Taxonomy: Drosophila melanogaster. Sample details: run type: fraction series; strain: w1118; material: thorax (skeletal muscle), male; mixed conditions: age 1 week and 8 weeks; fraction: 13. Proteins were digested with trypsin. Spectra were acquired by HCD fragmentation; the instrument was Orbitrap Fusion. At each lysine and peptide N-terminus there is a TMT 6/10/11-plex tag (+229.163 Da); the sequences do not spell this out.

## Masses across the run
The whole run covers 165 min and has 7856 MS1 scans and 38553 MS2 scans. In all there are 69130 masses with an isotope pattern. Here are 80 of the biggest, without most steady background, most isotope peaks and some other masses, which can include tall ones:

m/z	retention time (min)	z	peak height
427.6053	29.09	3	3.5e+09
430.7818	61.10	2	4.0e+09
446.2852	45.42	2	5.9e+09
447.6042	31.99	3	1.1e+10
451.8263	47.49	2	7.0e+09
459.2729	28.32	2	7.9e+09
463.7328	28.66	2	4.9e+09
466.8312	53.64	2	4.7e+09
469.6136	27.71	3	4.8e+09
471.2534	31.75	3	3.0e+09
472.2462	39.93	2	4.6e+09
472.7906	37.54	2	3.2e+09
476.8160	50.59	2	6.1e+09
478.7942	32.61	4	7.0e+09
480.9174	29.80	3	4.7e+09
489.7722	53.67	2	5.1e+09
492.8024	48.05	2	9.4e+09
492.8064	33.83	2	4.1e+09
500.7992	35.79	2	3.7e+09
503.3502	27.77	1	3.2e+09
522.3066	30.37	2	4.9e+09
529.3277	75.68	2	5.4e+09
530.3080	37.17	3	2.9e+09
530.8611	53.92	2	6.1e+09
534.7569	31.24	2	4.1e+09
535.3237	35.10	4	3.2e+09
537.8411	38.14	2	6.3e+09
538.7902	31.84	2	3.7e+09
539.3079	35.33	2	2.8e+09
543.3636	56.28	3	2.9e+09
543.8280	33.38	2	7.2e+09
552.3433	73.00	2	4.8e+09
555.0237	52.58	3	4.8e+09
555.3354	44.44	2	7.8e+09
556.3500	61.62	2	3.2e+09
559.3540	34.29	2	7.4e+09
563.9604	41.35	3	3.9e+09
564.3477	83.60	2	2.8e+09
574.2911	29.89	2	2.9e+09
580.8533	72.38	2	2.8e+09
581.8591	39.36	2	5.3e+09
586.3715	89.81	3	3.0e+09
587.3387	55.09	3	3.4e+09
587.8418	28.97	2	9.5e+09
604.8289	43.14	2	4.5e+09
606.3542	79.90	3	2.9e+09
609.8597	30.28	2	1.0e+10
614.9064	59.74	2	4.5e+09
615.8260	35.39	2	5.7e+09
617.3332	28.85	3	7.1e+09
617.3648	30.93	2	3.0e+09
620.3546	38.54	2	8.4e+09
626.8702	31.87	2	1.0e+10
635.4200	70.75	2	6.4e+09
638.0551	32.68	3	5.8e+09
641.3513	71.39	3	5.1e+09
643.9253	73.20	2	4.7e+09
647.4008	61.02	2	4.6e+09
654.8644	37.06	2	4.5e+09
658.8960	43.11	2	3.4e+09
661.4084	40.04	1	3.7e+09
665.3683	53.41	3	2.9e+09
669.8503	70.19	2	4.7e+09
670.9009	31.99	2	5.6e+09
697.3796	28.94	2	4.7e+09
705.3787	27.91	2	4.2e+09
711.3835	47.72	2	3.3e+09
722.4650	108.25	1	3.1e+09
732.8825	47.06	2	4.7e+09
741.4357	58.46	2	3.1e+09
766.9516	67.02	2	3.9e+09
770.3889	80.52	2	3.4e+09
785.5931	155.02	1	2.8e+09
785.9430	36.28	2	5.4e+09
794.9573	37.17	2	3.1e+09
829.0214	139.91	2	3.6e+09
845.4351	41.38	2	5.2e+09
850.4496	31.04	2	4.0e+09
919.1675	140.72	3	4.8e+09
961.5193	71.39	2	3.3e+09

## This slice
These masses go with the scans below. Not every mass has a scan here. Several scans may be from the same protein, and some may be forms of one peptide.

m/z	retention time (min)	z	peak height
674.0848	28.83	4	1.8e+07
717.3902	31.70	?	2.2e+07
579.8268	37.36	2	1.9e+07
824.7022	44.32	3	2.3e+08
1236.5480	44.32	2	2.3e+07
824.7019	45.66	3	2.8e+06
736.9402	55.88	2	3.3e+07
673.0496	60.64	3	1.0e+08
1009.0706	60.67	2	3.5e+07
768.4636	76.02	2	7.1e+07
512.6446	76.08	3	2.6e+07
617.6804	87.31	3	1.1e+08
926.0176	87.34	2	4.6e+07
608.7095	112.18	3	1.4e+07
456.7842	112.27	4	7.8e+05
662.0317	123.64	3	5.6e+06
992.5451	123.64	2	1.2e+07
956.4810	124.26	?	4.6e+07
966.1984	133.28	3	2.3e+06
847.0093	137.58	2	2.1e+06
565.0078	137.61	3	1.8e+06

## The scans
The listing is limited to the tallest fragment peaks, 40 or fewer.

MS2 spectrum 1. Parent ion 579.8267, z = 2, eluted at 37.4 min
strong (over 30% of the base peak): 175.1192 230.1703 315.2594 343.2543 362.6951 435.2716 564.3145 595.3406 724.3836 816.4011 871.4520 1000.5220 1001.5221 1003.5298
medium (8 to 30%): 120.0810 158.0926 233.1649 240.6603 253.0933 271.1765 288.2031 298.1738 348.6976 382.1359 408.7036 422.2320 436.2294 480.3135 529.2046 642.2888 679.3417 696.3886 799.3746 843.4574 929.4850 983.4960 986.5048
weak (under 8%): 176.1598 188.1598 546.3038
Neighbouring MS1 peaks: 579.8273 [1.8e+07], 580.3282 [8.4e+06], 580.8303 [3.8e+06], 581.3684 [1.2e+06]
Matches:
1. IHDEFIR [99%]
Protein: 10-formyltetrahydrofolate dehydrogenase (CG8665, Q6NNU7)
Explained peaks: 175.12 [y1], 288.20 [y2], 435.27 [y3], 564.31 [y4], 679.34 [y5], 816.40 [y6], 408.70 [y6 2+], 343.25 [b1], 480.31 [b2], 595.34 [b3], 724.38 [b4], 362.70 [b4 2+], 871.45 [b5], 436.23 [b5 2+], 158.09 [y1-NH3], 271.18 [y2-NH3], 546.30 [y4-H2O], 799.37 [y6-NH3], 315.26 [a1], 696.39 [a4], 843.46 [a5], 253.09 [HD internal], 382.14 [HDE internal], 529.20 [HDEF internal], 120.08 [imm. F], 230.17 [whole tag]

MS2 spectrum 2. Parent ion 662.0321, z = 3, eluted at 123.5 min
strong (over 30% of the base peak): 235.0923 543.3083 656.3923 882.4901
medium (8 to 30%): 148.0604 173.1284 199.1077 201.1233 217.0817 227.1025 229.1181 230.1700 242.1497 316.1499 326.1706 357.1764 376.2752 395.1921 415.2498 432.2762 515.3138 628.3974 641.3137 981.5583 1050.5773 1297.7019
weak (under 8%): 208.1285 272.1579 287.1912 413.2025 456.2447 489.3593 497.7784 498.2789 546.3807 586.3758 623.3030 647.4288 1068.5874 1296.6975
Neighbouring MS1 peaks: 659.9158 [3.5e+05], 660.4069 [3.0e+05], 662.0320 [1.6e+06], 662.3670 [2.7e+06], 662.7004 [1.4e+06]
Matches:
1. GQQLPEVSIDLQVLSE [99%]
Protein: a variant or close relative of Terribly reduced optic lobes, isoform BD (trol, A0ACD4DAU3)
Explained peaks: 148.06 [y1], 235.09 [y2], 287.19 [b1], 415.25 [b2], 543.31 [b3], 656.39 [b4], 882.49 [b6], 981.56 [b7], 1068.59 [b8], 1296.70 [b10], 217.08 [y2-H2O], 1050.58 [b8-H2O], 515.31 [a3], 628.40 [a4], 173.13 [SI-CO internal], 199.11 [PE-CO internal], 201.12 [SI internal], 227.10 [PE internal], 229.12 [EV internal], 242.15 [QL internal], 316.15 [EVS internal], 326.17 [PEV internal], 357.18 [DLQ internal], 413.20 [PEVS internal], 456.24 [DLQV internal], 641.31 [PEVSID internal], 230.17 [whole tag], 1297.70 [b10 iso1]

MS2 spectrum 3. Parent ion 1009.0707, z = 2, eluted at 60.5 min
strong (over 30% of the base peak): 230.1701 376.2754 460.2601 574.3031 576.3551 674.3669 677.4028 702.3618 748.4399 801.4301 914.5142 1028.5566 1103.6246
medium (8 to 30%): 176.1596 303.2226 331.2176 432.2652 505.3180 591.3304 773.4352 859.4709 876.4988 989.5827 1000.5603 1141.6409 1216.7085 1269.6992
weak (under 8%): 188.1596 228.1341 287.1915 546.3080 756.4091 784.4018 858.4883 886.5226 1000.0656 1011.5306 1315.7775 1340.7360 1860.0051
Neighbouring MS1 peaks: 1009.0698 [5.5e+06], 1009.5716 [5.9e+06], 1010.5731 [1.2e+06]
Matches:
1. TENQVINLQATAEK [99%]
Protein: 10-formyltetrahydrofolate dehydrogenase (CG8665, Q6NNU7)
Explained peaks: 376.28 [y1], 505.32 [y2], 576.36 [y3], 677.40 [y4], 748.44 [y5], 876.50 [y6], 989.58 [y7], 1103.62 [y8], 1216.71 [y9], 1315.78 [y10], 331.22 [b1], 460.26 [b2], 574.30 [b3], 702.36 [b4], 801.43 [b5], 914.51 [b6], 1028.56 [b7], 1141.64 [b8], 1269.70 [b9], 1340.74 [b10], 858.49 [y6-H2O], 859.47 [y6-NH3], 784.40 [b5-NH3], 1011.53 [b7-NH3], 303.22 [a1], 432.27 [a2], 546.31 [a3], 674.37 [a4], 773.44 [a5], 886.52 [a6], 1000.07 [parent-H2O 2+], 1000.56 [parent-NH3 2+], 228.13 [QV internal], 230.17 [whole tag]

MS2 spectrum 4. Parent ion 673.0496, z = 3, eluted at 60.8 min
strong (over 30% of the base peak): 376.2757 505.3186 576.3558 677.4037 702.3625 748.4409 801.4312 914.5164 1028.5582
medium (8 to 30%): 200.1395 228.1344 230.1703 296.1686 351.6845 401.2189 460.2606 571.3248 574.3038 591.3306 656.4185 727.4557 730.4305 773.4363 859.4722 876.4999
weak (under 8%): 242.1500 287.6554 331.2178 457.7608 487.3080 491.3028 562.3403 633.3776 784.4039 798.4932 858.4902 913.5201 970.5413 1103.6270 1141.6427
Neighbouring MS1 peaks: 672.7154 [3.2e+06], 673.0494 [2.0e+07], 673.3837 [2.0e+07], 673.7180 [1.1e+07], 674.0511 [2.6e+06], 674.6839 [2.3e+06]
The same neutral mass as scan 3, at another charge and at about the same time. The peaks in common include scan 3's b8, y1, y2, y3, y4, y5, y6 and y8.
Matches:
1. TENQVINLQATAEK [99%]
Protein: 10-formyltetrahydrofolate dehydrogenase (CG8665, Q6NNU7)
Explained peaks: 376.28 [y1], 505.32 [y2], 576.36 [y3], 677.40 [y4], 748.44 [y5], 876.50 [y6], 1103.63 [y8], 331.22 [b1], 460.26 [b2], 574.30 [b3], 702.36 [b4], 801.43 [b5], 914.52 [b6], 1028.56 [b7], 1141.64 [b8], 487.31 [y2-H2O], 730.43 [y5-H2O], 858.49 [y6-H2O], 859.47 [y6-NH3], 784.40 [b5-NH3], 773.44 [a5], 200.14 [QV-CO internal], 228.13 [QV internal], 242.15 [LQ internal], 230.17 [whole tag]

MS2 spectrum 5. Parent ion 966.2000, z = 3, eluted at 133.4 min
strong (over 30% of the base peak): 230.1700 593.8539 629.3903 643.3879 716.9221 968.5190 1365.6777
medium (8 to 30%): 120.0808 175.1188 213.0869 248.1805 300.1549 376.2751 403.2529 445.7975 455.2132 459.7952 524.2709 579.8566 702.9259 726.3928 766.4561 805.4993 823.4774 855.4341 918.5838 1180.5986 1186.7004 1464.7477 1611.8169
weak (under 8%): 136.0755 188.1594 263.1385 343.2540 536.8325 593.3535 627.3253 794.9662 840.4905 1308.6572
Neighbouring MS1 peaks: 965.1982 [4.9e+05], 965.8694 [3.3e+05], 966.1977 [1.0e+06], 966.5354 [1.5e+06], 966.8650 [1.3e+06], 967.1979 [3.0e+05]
Matches:
1. SMKLPGNVFVGGAPDLEVFTGFR [99%]
Protein: Terribly reduced optic lobes, isoform BD (trol, A0ACD4DAU3)
Explained peaks: 175.12 [y1], 627.33 [y5], 726.39 [y6], 855.43 [y7], 968.52 [y8], 1180.60 [y10], 1308.66 [y12], 1365.68 [y13], 1464.75 [y14], 1611.82 [y15], 805.50 [b3], 403.25 [b3 2+], 918.58 [b4], 459.80 [b4 2+], 536.83 [b6 2+], 1186.70 [b7], 593.85 [b7 2+], 643.39 [b8 2+], 716.92 [b9 2+], 766.46 [b10 2+], 794.97 [b11 2+], 823.48 [b12 2+], 213.09 [PD internal], 455.21 [PDLE internal], 120.08 [imm. F], 230.17 [whole tag]

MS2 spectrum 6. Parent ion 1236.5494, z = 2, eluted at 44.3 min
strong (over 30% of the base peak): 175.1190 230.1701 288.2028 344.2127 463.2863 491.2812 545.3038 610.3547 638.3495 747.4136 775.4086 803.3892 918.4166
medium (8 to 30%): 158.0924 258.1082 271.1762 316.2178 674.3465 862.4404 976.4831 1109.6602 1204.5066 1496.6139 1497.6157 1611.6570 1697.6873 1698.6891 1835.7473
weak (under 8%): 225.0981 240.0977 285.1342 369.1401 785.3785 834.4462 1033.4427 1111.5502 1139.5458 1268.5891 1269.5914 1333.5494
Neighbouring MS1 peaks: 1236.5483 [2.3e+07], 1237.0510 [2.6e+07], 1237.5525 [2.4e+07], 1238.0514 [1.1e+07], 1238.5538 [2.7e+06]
Matches:
1. NFFHSNYEGNDDEEQEIR [99%]
Protein: Terribly reduced optic lobes, isoform BD (trol, A0ACD4DAU3)
Explained peaks: 175.12 [y1], 288.20 [y2], 545.30 [y4], 674.35 [y5], 803.39 [y6], 918.42 [y7], 1033.44 [y8], 1204.51 [y10], 1333.55 [y11], 1496.61 [y12], 1697.69 [y14], 344.21 [b1], 491.28 [b2], 638.35 [b3], 775.41 [b4], 862.44 [b5], 976.48 [b6], 1139.55 [b7], 1268.59 [b8], 158.09 [y1-NH3], 271.18 [y2-NH3], 785.38 [y6-H2O], 316.22 [a1], 463.29 [a2], 610.35 [a3], 747.41 [a4], 834.45 [a5], 1111.55 [a7], 225.10 [HS internal], 240.10 [EQ-H2O internal], 258.11 [EQ internal], 285.13 [FH internal], 230.17 [whole tag], 1269.59 [b8 iso1], 1497.62 [y12 iso1], 1698.69 [y14 iso1]

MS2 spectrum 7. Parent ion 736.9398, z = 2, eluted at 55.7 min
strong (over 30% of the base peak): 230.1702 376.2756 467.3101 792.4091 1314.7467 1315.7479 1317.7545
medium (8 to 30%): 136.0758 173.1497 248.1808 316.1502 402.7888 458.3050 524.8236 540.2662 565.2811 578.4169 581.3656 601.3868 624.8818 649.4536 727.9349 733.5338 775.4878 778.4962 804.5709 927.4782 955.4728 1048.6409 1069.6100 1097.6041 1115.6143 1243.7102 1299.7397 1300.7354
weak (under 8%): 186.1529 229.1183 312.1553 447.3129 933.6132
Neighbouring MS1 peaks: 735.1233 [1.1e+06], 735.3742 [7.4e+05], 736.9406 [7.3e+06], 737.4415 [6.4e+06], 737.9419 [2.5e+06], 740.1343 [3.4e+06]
Matches: no reliable match

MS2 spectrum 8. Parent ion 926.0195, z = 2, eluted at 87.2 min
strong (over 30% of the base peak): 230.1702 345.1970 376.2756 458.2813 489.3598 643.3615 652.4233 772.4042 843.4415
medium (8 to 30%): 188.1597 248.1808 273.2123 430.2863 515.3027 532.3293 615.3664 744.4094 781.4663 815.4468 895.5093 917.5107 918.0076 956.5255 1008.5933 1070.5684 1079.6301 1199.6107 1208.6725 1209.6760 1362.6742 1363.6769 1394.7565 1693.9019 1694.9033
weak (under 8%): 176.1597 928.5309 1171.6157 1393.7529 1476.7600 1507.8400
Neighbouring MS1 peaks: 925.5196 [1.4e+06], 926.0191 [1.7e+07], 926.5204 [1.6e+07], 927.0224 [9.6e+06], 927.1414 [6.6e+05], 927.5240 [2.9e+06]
Matches:
1. DLGQEALNEYLK [99%]
Protein: 10-formyltetrahydrofolate dehydrogenase (CG8665, Q6NNU7)
Explained peaks: 376.28 [y1], 489.36 [y2], 652.42 [y3], 781.47 [y4], 895.51 [y5], 1008.59 [y6], 1079.63 [y7], 1208.67 [y8], 1393.75 [y10], 345.20 [b1], 458.28 [b2], 515.30 [b3], 643.36 [b4], 772.40 [b5], 843.44 [b6], 956.53 [b7], 1070.57 [b8], 1199.61 [b9], 1362.67 [b10], 430.29 [a2], 615.37 [a4], 744.41 [a5], 815.45 [a6], 928.53 [a7], 1171.62 [a9], 917.51 [parent-NH3 2+], 230.17 [whole tag], 918.01 [parent-NH3 2+ iso1], 1209.68 [y8 iso1], 1363.68 [b10 iso1], 1394.76 [y10 iso1]

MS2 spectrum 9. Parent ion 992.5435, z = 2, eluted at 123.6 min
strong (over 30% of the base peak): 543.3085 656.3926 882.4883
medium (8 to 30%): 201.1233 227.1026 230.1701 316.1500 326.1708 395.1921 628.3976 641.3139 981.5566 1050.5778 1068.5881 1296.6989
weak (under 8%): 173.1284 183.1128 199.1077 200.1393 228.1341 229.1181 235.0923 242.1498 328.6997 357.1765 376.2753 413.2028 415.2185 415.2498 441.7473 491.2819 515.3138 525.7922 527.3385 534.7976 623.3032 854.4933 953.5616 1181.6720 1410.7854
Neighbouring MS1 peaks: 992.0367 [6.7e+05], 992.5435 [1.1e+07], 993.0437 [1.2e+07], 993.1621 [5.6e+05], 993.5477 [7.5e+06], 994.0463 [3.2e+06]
Same neutral mass as scan 2, in a different charge state and at about the same time. Shared peaks include that scan's b2, b3, b4, b6, b7, b8, b10 and y2.
Matches:
1. GQQLPEVSIDLQVLSE [99%]
Protein: a variant or close relative of Terribly reduced optic lobes, isoform BD (trol, A0ACD4DAU3)
Explained peaks: 235.09 [y2], 415.25 [b2], 543.31 [b3], 656.39 [b4], 882.49 [b6], 981.56 [b7], 1068.59 [b8], 1181.67 [b9], 1296.70 [b10], 1050.58 [b8-H2O], 515.31 [a3], 628.40 [a4], 854.49 [a6], 953.56 [a7], 173.13 [SI-CO internal], 183.11 [SI-H2O internal], 199.11 [PE-CO internal], 200.14 [QV-CO internal], 201.12 [SI internal], 227.10 [PE internal], 228.13 [QV internal], 229.12 [EV internal], 242.15 [QL internal], 316.15 [EVS internal], 326.17 [PEV internal], 357.18 [DLQ internal], 413.20 [PEVS internal], 415.22 [VSID internal], 641.31 [PEVSID internal], 230.17 [whole tag]

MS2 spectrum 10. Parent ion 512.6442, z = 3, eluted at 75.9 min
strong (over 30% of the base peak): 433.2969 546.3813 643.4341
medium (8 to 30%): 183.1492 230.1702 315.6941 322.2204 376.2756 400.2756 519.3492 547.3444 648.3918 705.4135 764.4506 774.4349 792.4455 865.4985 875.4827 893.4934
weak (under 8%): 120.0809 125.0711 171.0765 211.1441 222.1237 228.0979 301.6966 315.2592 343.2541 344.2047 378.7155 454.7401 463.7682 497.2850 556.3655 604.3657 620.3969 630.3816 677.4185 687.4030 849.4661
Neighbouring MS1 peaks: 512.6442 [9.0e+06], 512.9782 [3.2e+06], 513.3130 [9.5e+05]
Matches:
1. LGFTGSTPIGK [99%]
Protein: 10-formyltetrahydrofolate dehydrogenase (CG8665, Q6NNU7)
Explained peaks: 376.28 [y1], 433.30 [y2], 546.38 [y3], 643.43 [y4], 322.22 [y4 2+], 343.25 [b1], 400.28 [b2], 547.34 [b3], 648.39 [b4], 705.41 [b5], 792.45 [b6], 893.49 [b7], 630.38 [b4-H2O], 687.40 [b5-H2O], 774.43 [b6-H2O], 875.48 [b7-H2O], 315.26 [a1], 519.35 [a3], 620.40 [a4], 677.42 [a5], 764.45 [a6], 865.50 [a7], 183.15 [PI-CO internal], 211.14 [PI internal], 120.08 [imm. F], 230.17 [whole tag]

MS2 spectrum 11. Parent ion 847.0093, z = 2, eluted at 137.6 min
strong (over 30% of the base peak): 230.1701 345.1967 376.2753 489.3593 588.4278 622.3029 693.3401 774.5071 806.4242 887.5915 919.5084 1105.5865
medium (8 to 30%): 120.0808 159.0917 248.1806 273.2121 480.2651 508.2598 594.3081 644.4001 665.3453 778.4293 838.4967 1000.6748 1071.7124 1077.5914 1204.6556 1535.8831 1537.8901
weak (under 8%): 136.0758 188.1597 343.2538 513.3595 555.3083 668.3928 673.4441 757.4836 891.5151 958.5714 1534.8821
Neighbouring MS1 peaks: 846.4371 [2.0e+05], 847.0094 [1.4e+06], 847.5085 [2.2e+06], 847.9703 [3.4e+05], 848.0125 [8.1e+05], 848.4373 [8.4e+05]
Matches:
1. DYNALLWVLK [99%]
Protein: Putative rRNA methyltransferase (dSpb1, Q9VXK5)
Explained peaks: 376.28 [y1], 489.36 [y2], 588.43 [y3], 774.51 [y4], 887.59 [y5], 1000.67 [y6], 1071.71 [y7], 345.20 [b1], 508.26 [b2], 622.30 [b3], 693.34 [b4], 806.42 [b5], 919.51 [b6], 1105.59 [b7], 1204.66 [b8], 757.48 [y4-NH3], 480.27 [a2], 594.31 [a3], 665.35 [a4], 778.43 [a5], 891.52 [a6], 1077.59 [a7], 838.50 [parent-NH3 2+], 136.08 [imm. Y], 159.09 [imm. W], 230.17 [whole tag]

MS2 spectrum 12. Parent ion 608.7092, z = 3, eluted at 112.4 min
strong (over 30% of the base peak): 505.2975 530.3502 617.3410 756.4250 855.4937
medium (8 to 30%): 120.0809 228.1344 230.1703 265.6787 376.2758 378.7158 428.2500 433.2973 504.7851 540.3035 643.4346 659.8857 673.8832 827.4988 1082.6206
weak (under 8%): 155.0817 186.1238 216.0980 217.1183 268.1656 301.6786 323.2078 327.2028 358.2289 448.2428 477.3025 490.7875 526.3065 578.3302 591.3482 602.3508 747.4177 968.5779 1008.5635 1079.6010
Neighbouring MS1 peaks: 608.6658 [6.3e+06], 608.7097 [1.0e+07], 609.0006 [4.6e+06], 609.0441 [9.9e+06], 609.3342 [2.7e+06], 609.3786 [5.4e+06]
Matches:
1. AGFPPGVINVLPGK [99%]
Protein: 10-formyltetrahydrofolate dehydrogenase (CG8665, Q6NNU7)
Explained peaks: 376.28 [y1], 433.30 [y2], 530.35 [y3], 265.68 [y3 2+], 643.43 [y4], 358.23 [b2], 505.30 [b3], 602.35 [b4], 756.43 [b6], 855.49 [b7], 968.58 [b8], 1082.62 [b9], 477.30 [a3], 827.50 [a7], 155.08 [PG internal], 228.13 [IN internal], 268.17 [LPG internal], 327.20 [VIN internal], 578.33 [PPGVIN internal], 120.08 [imm. F], 230.17 [whole tag]

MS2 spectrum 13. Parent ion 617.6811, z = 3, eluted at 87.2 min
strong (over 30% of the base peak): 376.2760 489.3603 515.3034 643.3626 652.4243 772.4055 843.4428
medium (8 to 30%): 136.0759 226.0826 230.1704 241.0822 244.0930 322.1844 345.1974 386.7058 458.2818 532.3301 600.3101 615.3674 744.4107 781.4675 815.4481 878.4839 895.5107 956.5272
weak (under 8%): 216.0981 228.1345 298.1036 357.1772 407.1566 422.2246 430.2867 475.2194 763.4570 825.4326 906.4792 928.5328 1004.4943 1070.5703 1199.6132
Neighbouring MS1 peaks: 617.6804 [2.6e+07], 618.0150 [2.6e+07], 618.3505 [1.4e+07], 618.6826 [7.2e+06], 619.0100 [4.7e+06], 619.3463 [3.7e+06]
The same neutral mass as scan 8, at another charge and at about the same time. Shared peaks include that scan's b7, b8, b9, y1, y2, y3, y4 and y5.
Matches:
1. DLGQEALNEYLK [99%]
Protein: 10-formyltetrahydrofolate dehydrogenase (CG8665, Q6NNU7)
Explained peaks: 376.28 [y1], 489.36 [y2], 652.42 [y3], 781.47 [y4], 895.51 [y5], 345.20 [b1], 458.28 [b2], 515.30 [b3], 643.36 [b4], 772.41 [b5], 843.44 [b6], 956.53 [b7], 1070.57 [b8], 1199.61 [b9], 763.46 [y4-H2O], 878.48 [y5-NH3], 825.43 [b6-H2O], 430.29 [a2], 615.37 [a4], 744.41 [a5], 815.45 [a6], 928.53 [a7], 216.10 [NE-CO internal], 226.08 [NE-H2O internal], 228.13 [LN internal], 244.09 [NE internal], 357.18 [LNE internal], 407.16 [NEY internal], 136.08 [imm. Y], 230.17 [whole tag]

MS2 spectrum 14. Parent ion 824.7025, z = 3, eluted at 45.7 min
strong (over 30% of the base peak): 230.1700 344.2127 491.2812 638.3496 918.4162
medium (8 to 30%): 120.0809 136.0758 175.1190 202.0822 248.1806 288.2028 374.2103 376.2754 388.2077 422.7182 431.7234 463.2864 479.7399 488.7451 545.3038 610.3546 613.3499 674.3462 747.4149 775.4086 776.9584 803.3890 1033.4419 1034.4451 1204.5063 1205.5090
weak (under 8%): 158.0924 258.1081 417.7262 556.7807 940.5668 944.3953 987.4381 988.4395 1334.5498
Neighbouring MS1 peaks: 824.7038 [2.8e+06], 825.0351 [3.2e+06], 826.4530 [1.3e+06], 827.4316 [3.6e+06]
Same neutral mass as scan 6, in a different charge state. Shared peaks include scan 6's y1, y2, y4, y5, y6, y7, y8 and y10.
Matches:
1. NFFHSNYEGNDDEEQEIR [99%]
Protein: Terribly reduced optic lobes, isoform BD (trol, A0ACD4DAU3)
Explained peaks: 175.12 [y1], 288.20 [y2], 545.30 [y4], 674.35 [y5], 803.39 [y6], 918.42 [y7], 1033.44 [y8], 1204.51 [y10], 344.21 [b1], 491.28 [b2], 638.35 [b3], 775.41 [b4], 388.21 [b4 2+], 431.72 [b5 2+], 488.75 [b6 2+], 158.09 [y1-NH3], 422.72 [b5-H2O 2+], 479.74 [b6-H2O 2+], 463.29 [a2], 610.35 [a3], 747.41 [a4], 202.08 [SN internal], 258.11 [EQ internal], 120.08 [imm. F], 136.08 [imm. Y], 230.17 [whole tag], 1034.45 [y8 iso1], 1205.51 [y10 iso1]

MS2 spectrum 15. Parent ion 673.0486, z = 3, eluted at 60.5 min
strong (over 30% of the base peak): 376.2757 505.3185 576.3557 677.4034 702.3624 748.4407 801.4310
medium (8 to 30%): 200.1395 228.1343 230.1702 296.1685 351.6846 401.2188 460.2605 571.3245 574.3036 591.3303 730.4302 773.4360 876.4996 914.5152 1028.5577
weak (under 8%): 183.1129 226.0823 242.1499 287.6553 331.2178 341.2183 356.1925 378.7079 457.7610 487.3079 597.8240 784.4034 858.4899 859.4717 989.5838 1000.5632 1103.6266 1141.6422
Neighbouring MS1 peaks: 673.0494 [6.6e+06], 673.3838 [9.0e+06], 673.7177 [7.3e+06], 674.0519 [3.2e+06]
Same neutral mass as scan 3, at another charge and at about the same time. Recurring here: scan 3's y1, y2, y3, y4, y5, y6, y7 and y8.
Matches:
1. TENQVINLQATAEK [99%]
Protein: 10-formyltetrahydrofolate dehydrogenase (CG8665, Q6NNU7)
Explained peaks: 376.28 [y1], 505.32 [y2], 576.36 [y3], 677.40 [y4], 748.44 [y5], 876.50 [y6], 989.58 [y7], 1103.63 [y8], 331.22 [b1], 460.26 [b2], 574.30 [b3], 702.36 [b4], 801.43 [b5], 914.52 [b6], 1028.56 [b7], 1141.64 [b8], 487.31 [y2-H2O], 730.43 [y5-H2O], 858.49 [y6-H2O], 859.47 [y6-NH3], 784.40 [b5-NH3], 773.44 [a5], 1000.56 [a7], 200.14 [QV-CO internal], 228.13 [QV internal], 242.15 [LQ internal], 341.22 [QVI internal], 356.19 [NLQ internal], 230.17 [whole tag]

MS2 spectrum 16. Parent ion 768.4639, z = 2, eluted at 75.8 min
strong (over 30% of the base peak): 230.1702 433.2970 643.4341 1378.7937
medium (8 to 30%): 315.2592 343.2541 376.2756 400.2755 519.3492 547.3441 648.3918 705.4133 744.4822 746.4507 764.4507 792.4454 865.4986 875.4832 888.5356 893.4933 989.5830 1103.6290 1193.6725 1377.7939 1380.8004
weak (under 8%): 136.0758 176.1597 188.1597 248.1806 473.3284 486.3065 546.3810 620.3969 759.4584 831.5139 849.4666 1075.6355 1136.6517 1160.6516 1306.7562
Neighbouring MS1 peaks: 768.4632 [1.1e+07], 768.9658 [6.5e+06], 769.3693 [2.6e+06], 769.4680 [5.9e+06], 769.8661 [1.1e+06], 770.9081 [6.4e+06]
Same neutral mass as scan 10, at another charge and at about the same time. Recurring here: scan 10's b4, b5, b6, b7, y1, y2, y3 and y4.
Matches:
1. LGFTGSTPIGK [99%]
Protein: 10-formyltetrahydrofolate dehydrogenase (CG8665, Q6NNU7)
Explained peaks: 376.28 [y1], 433.30 [y2], 546.38 [y3], 643.43 [y4], 744.48 [y5], 831.51 [y6], 888.54 [y7], 989.58 [y8], 1136.65 [y9], 1193.67 [y10], 343.25 [b1], 400.28 [b2], 547.34 [b3], 648.39 [b4], 705.41 [b5], 792.45 [b6], 893.49 [b7], 1103.63 [b9], 1160.65 [b10], 875.48 [b7-H2O], 315.26 [a1], 519.35 [a3], 620.40 [a4], 764.45 [a6], 865.50 [a7], 1075.64 [a9], 759.46 [parent-H2O 2+], 230.17 [whole tag]

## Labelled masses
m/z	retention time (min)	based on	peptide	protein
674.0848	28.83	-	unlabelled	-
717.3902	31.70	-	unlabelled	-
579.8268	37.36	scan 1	IHDEFIR	10-formyltetrahydrofolate dehydrogenase (Q6NNU7)
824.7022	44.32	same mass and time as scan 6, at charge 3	NFFHSNYEGNDDEEQEIR	trol
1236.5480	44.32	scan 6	NFFHSNYEGNDDEEQEIR	trol
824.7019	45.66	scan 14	NFFHSNYEGNDDEEQEIR	trol
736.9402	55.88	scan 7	unlabelled	-
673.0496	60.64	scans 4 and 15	TENQVINLQATAEK	10-formyltetrahydrofolate dehydrogenase (Q6NNU7)
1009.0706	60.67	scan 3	TENQVINLQATAEK	10-formyltetrahydrofolate dehydrogenase (Q6NNU7)
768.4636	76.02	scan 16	LGFTGSTPIGK	10-formyltetrahydrofolate dehydrogenase (Q6NNU7)
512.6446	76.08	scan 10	LGFTGSTPIGK	10-formyltetrahydrofolate dehydrogenase (Q6NNU7)
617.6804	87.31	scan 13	DLGQEALNEYLK	10-formyltetrahydrofolate dehydrogenase (Q6NNU7)
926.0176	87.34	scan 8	DLGQEALNEYLK	10-formyltetrahydrofolate dehydrogenase (Q6NNU7)
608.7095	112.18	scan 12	AGFPPGVINVLPGK	10-formyltetrahydrofolate dehydrogenase (Q6NNU7)
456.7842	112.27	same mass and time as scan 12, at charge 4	AGFPPGVINVLPGK	10-formyltetrahydrofolate dehydrogenase (Q6NNU7)
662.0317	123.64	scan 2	GQQLPEVSIDLQVLSE	a variant or close relative of trol
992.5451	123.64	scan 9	GQQLPEVSIDLQVLSE	a variant or close relative of trol
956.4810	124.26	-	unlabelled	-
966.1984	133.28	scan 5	SMKLPGNVFVGGAPDLEVFTGFR	trol
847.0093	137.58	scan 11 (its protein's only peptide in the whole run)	DYNALLWVLK	dSpb1 (rests on one peptide)
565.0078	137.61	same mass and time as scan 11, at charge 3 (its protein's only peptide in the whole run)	DYNALLWVLK	dSpb1 (rests on one peptide)

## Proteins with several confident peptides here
- Scans 1, 3, 4, 8, 10, 12, 13, 15 and 16: 5 peptides of 10-formyltetrahydrofolate dehydrogenase (CG8665, Q6NNU7). These scans cover residues 212-225, 626-639, 656-666, 729-735 and 894-905 of its 913 residues.
- Scans 2, 5, 6, 9 and 14: 3 peptides of Terribly reduced optic lobes, isoform BD (trol, A0ACD4DAU3) or of its close relatives.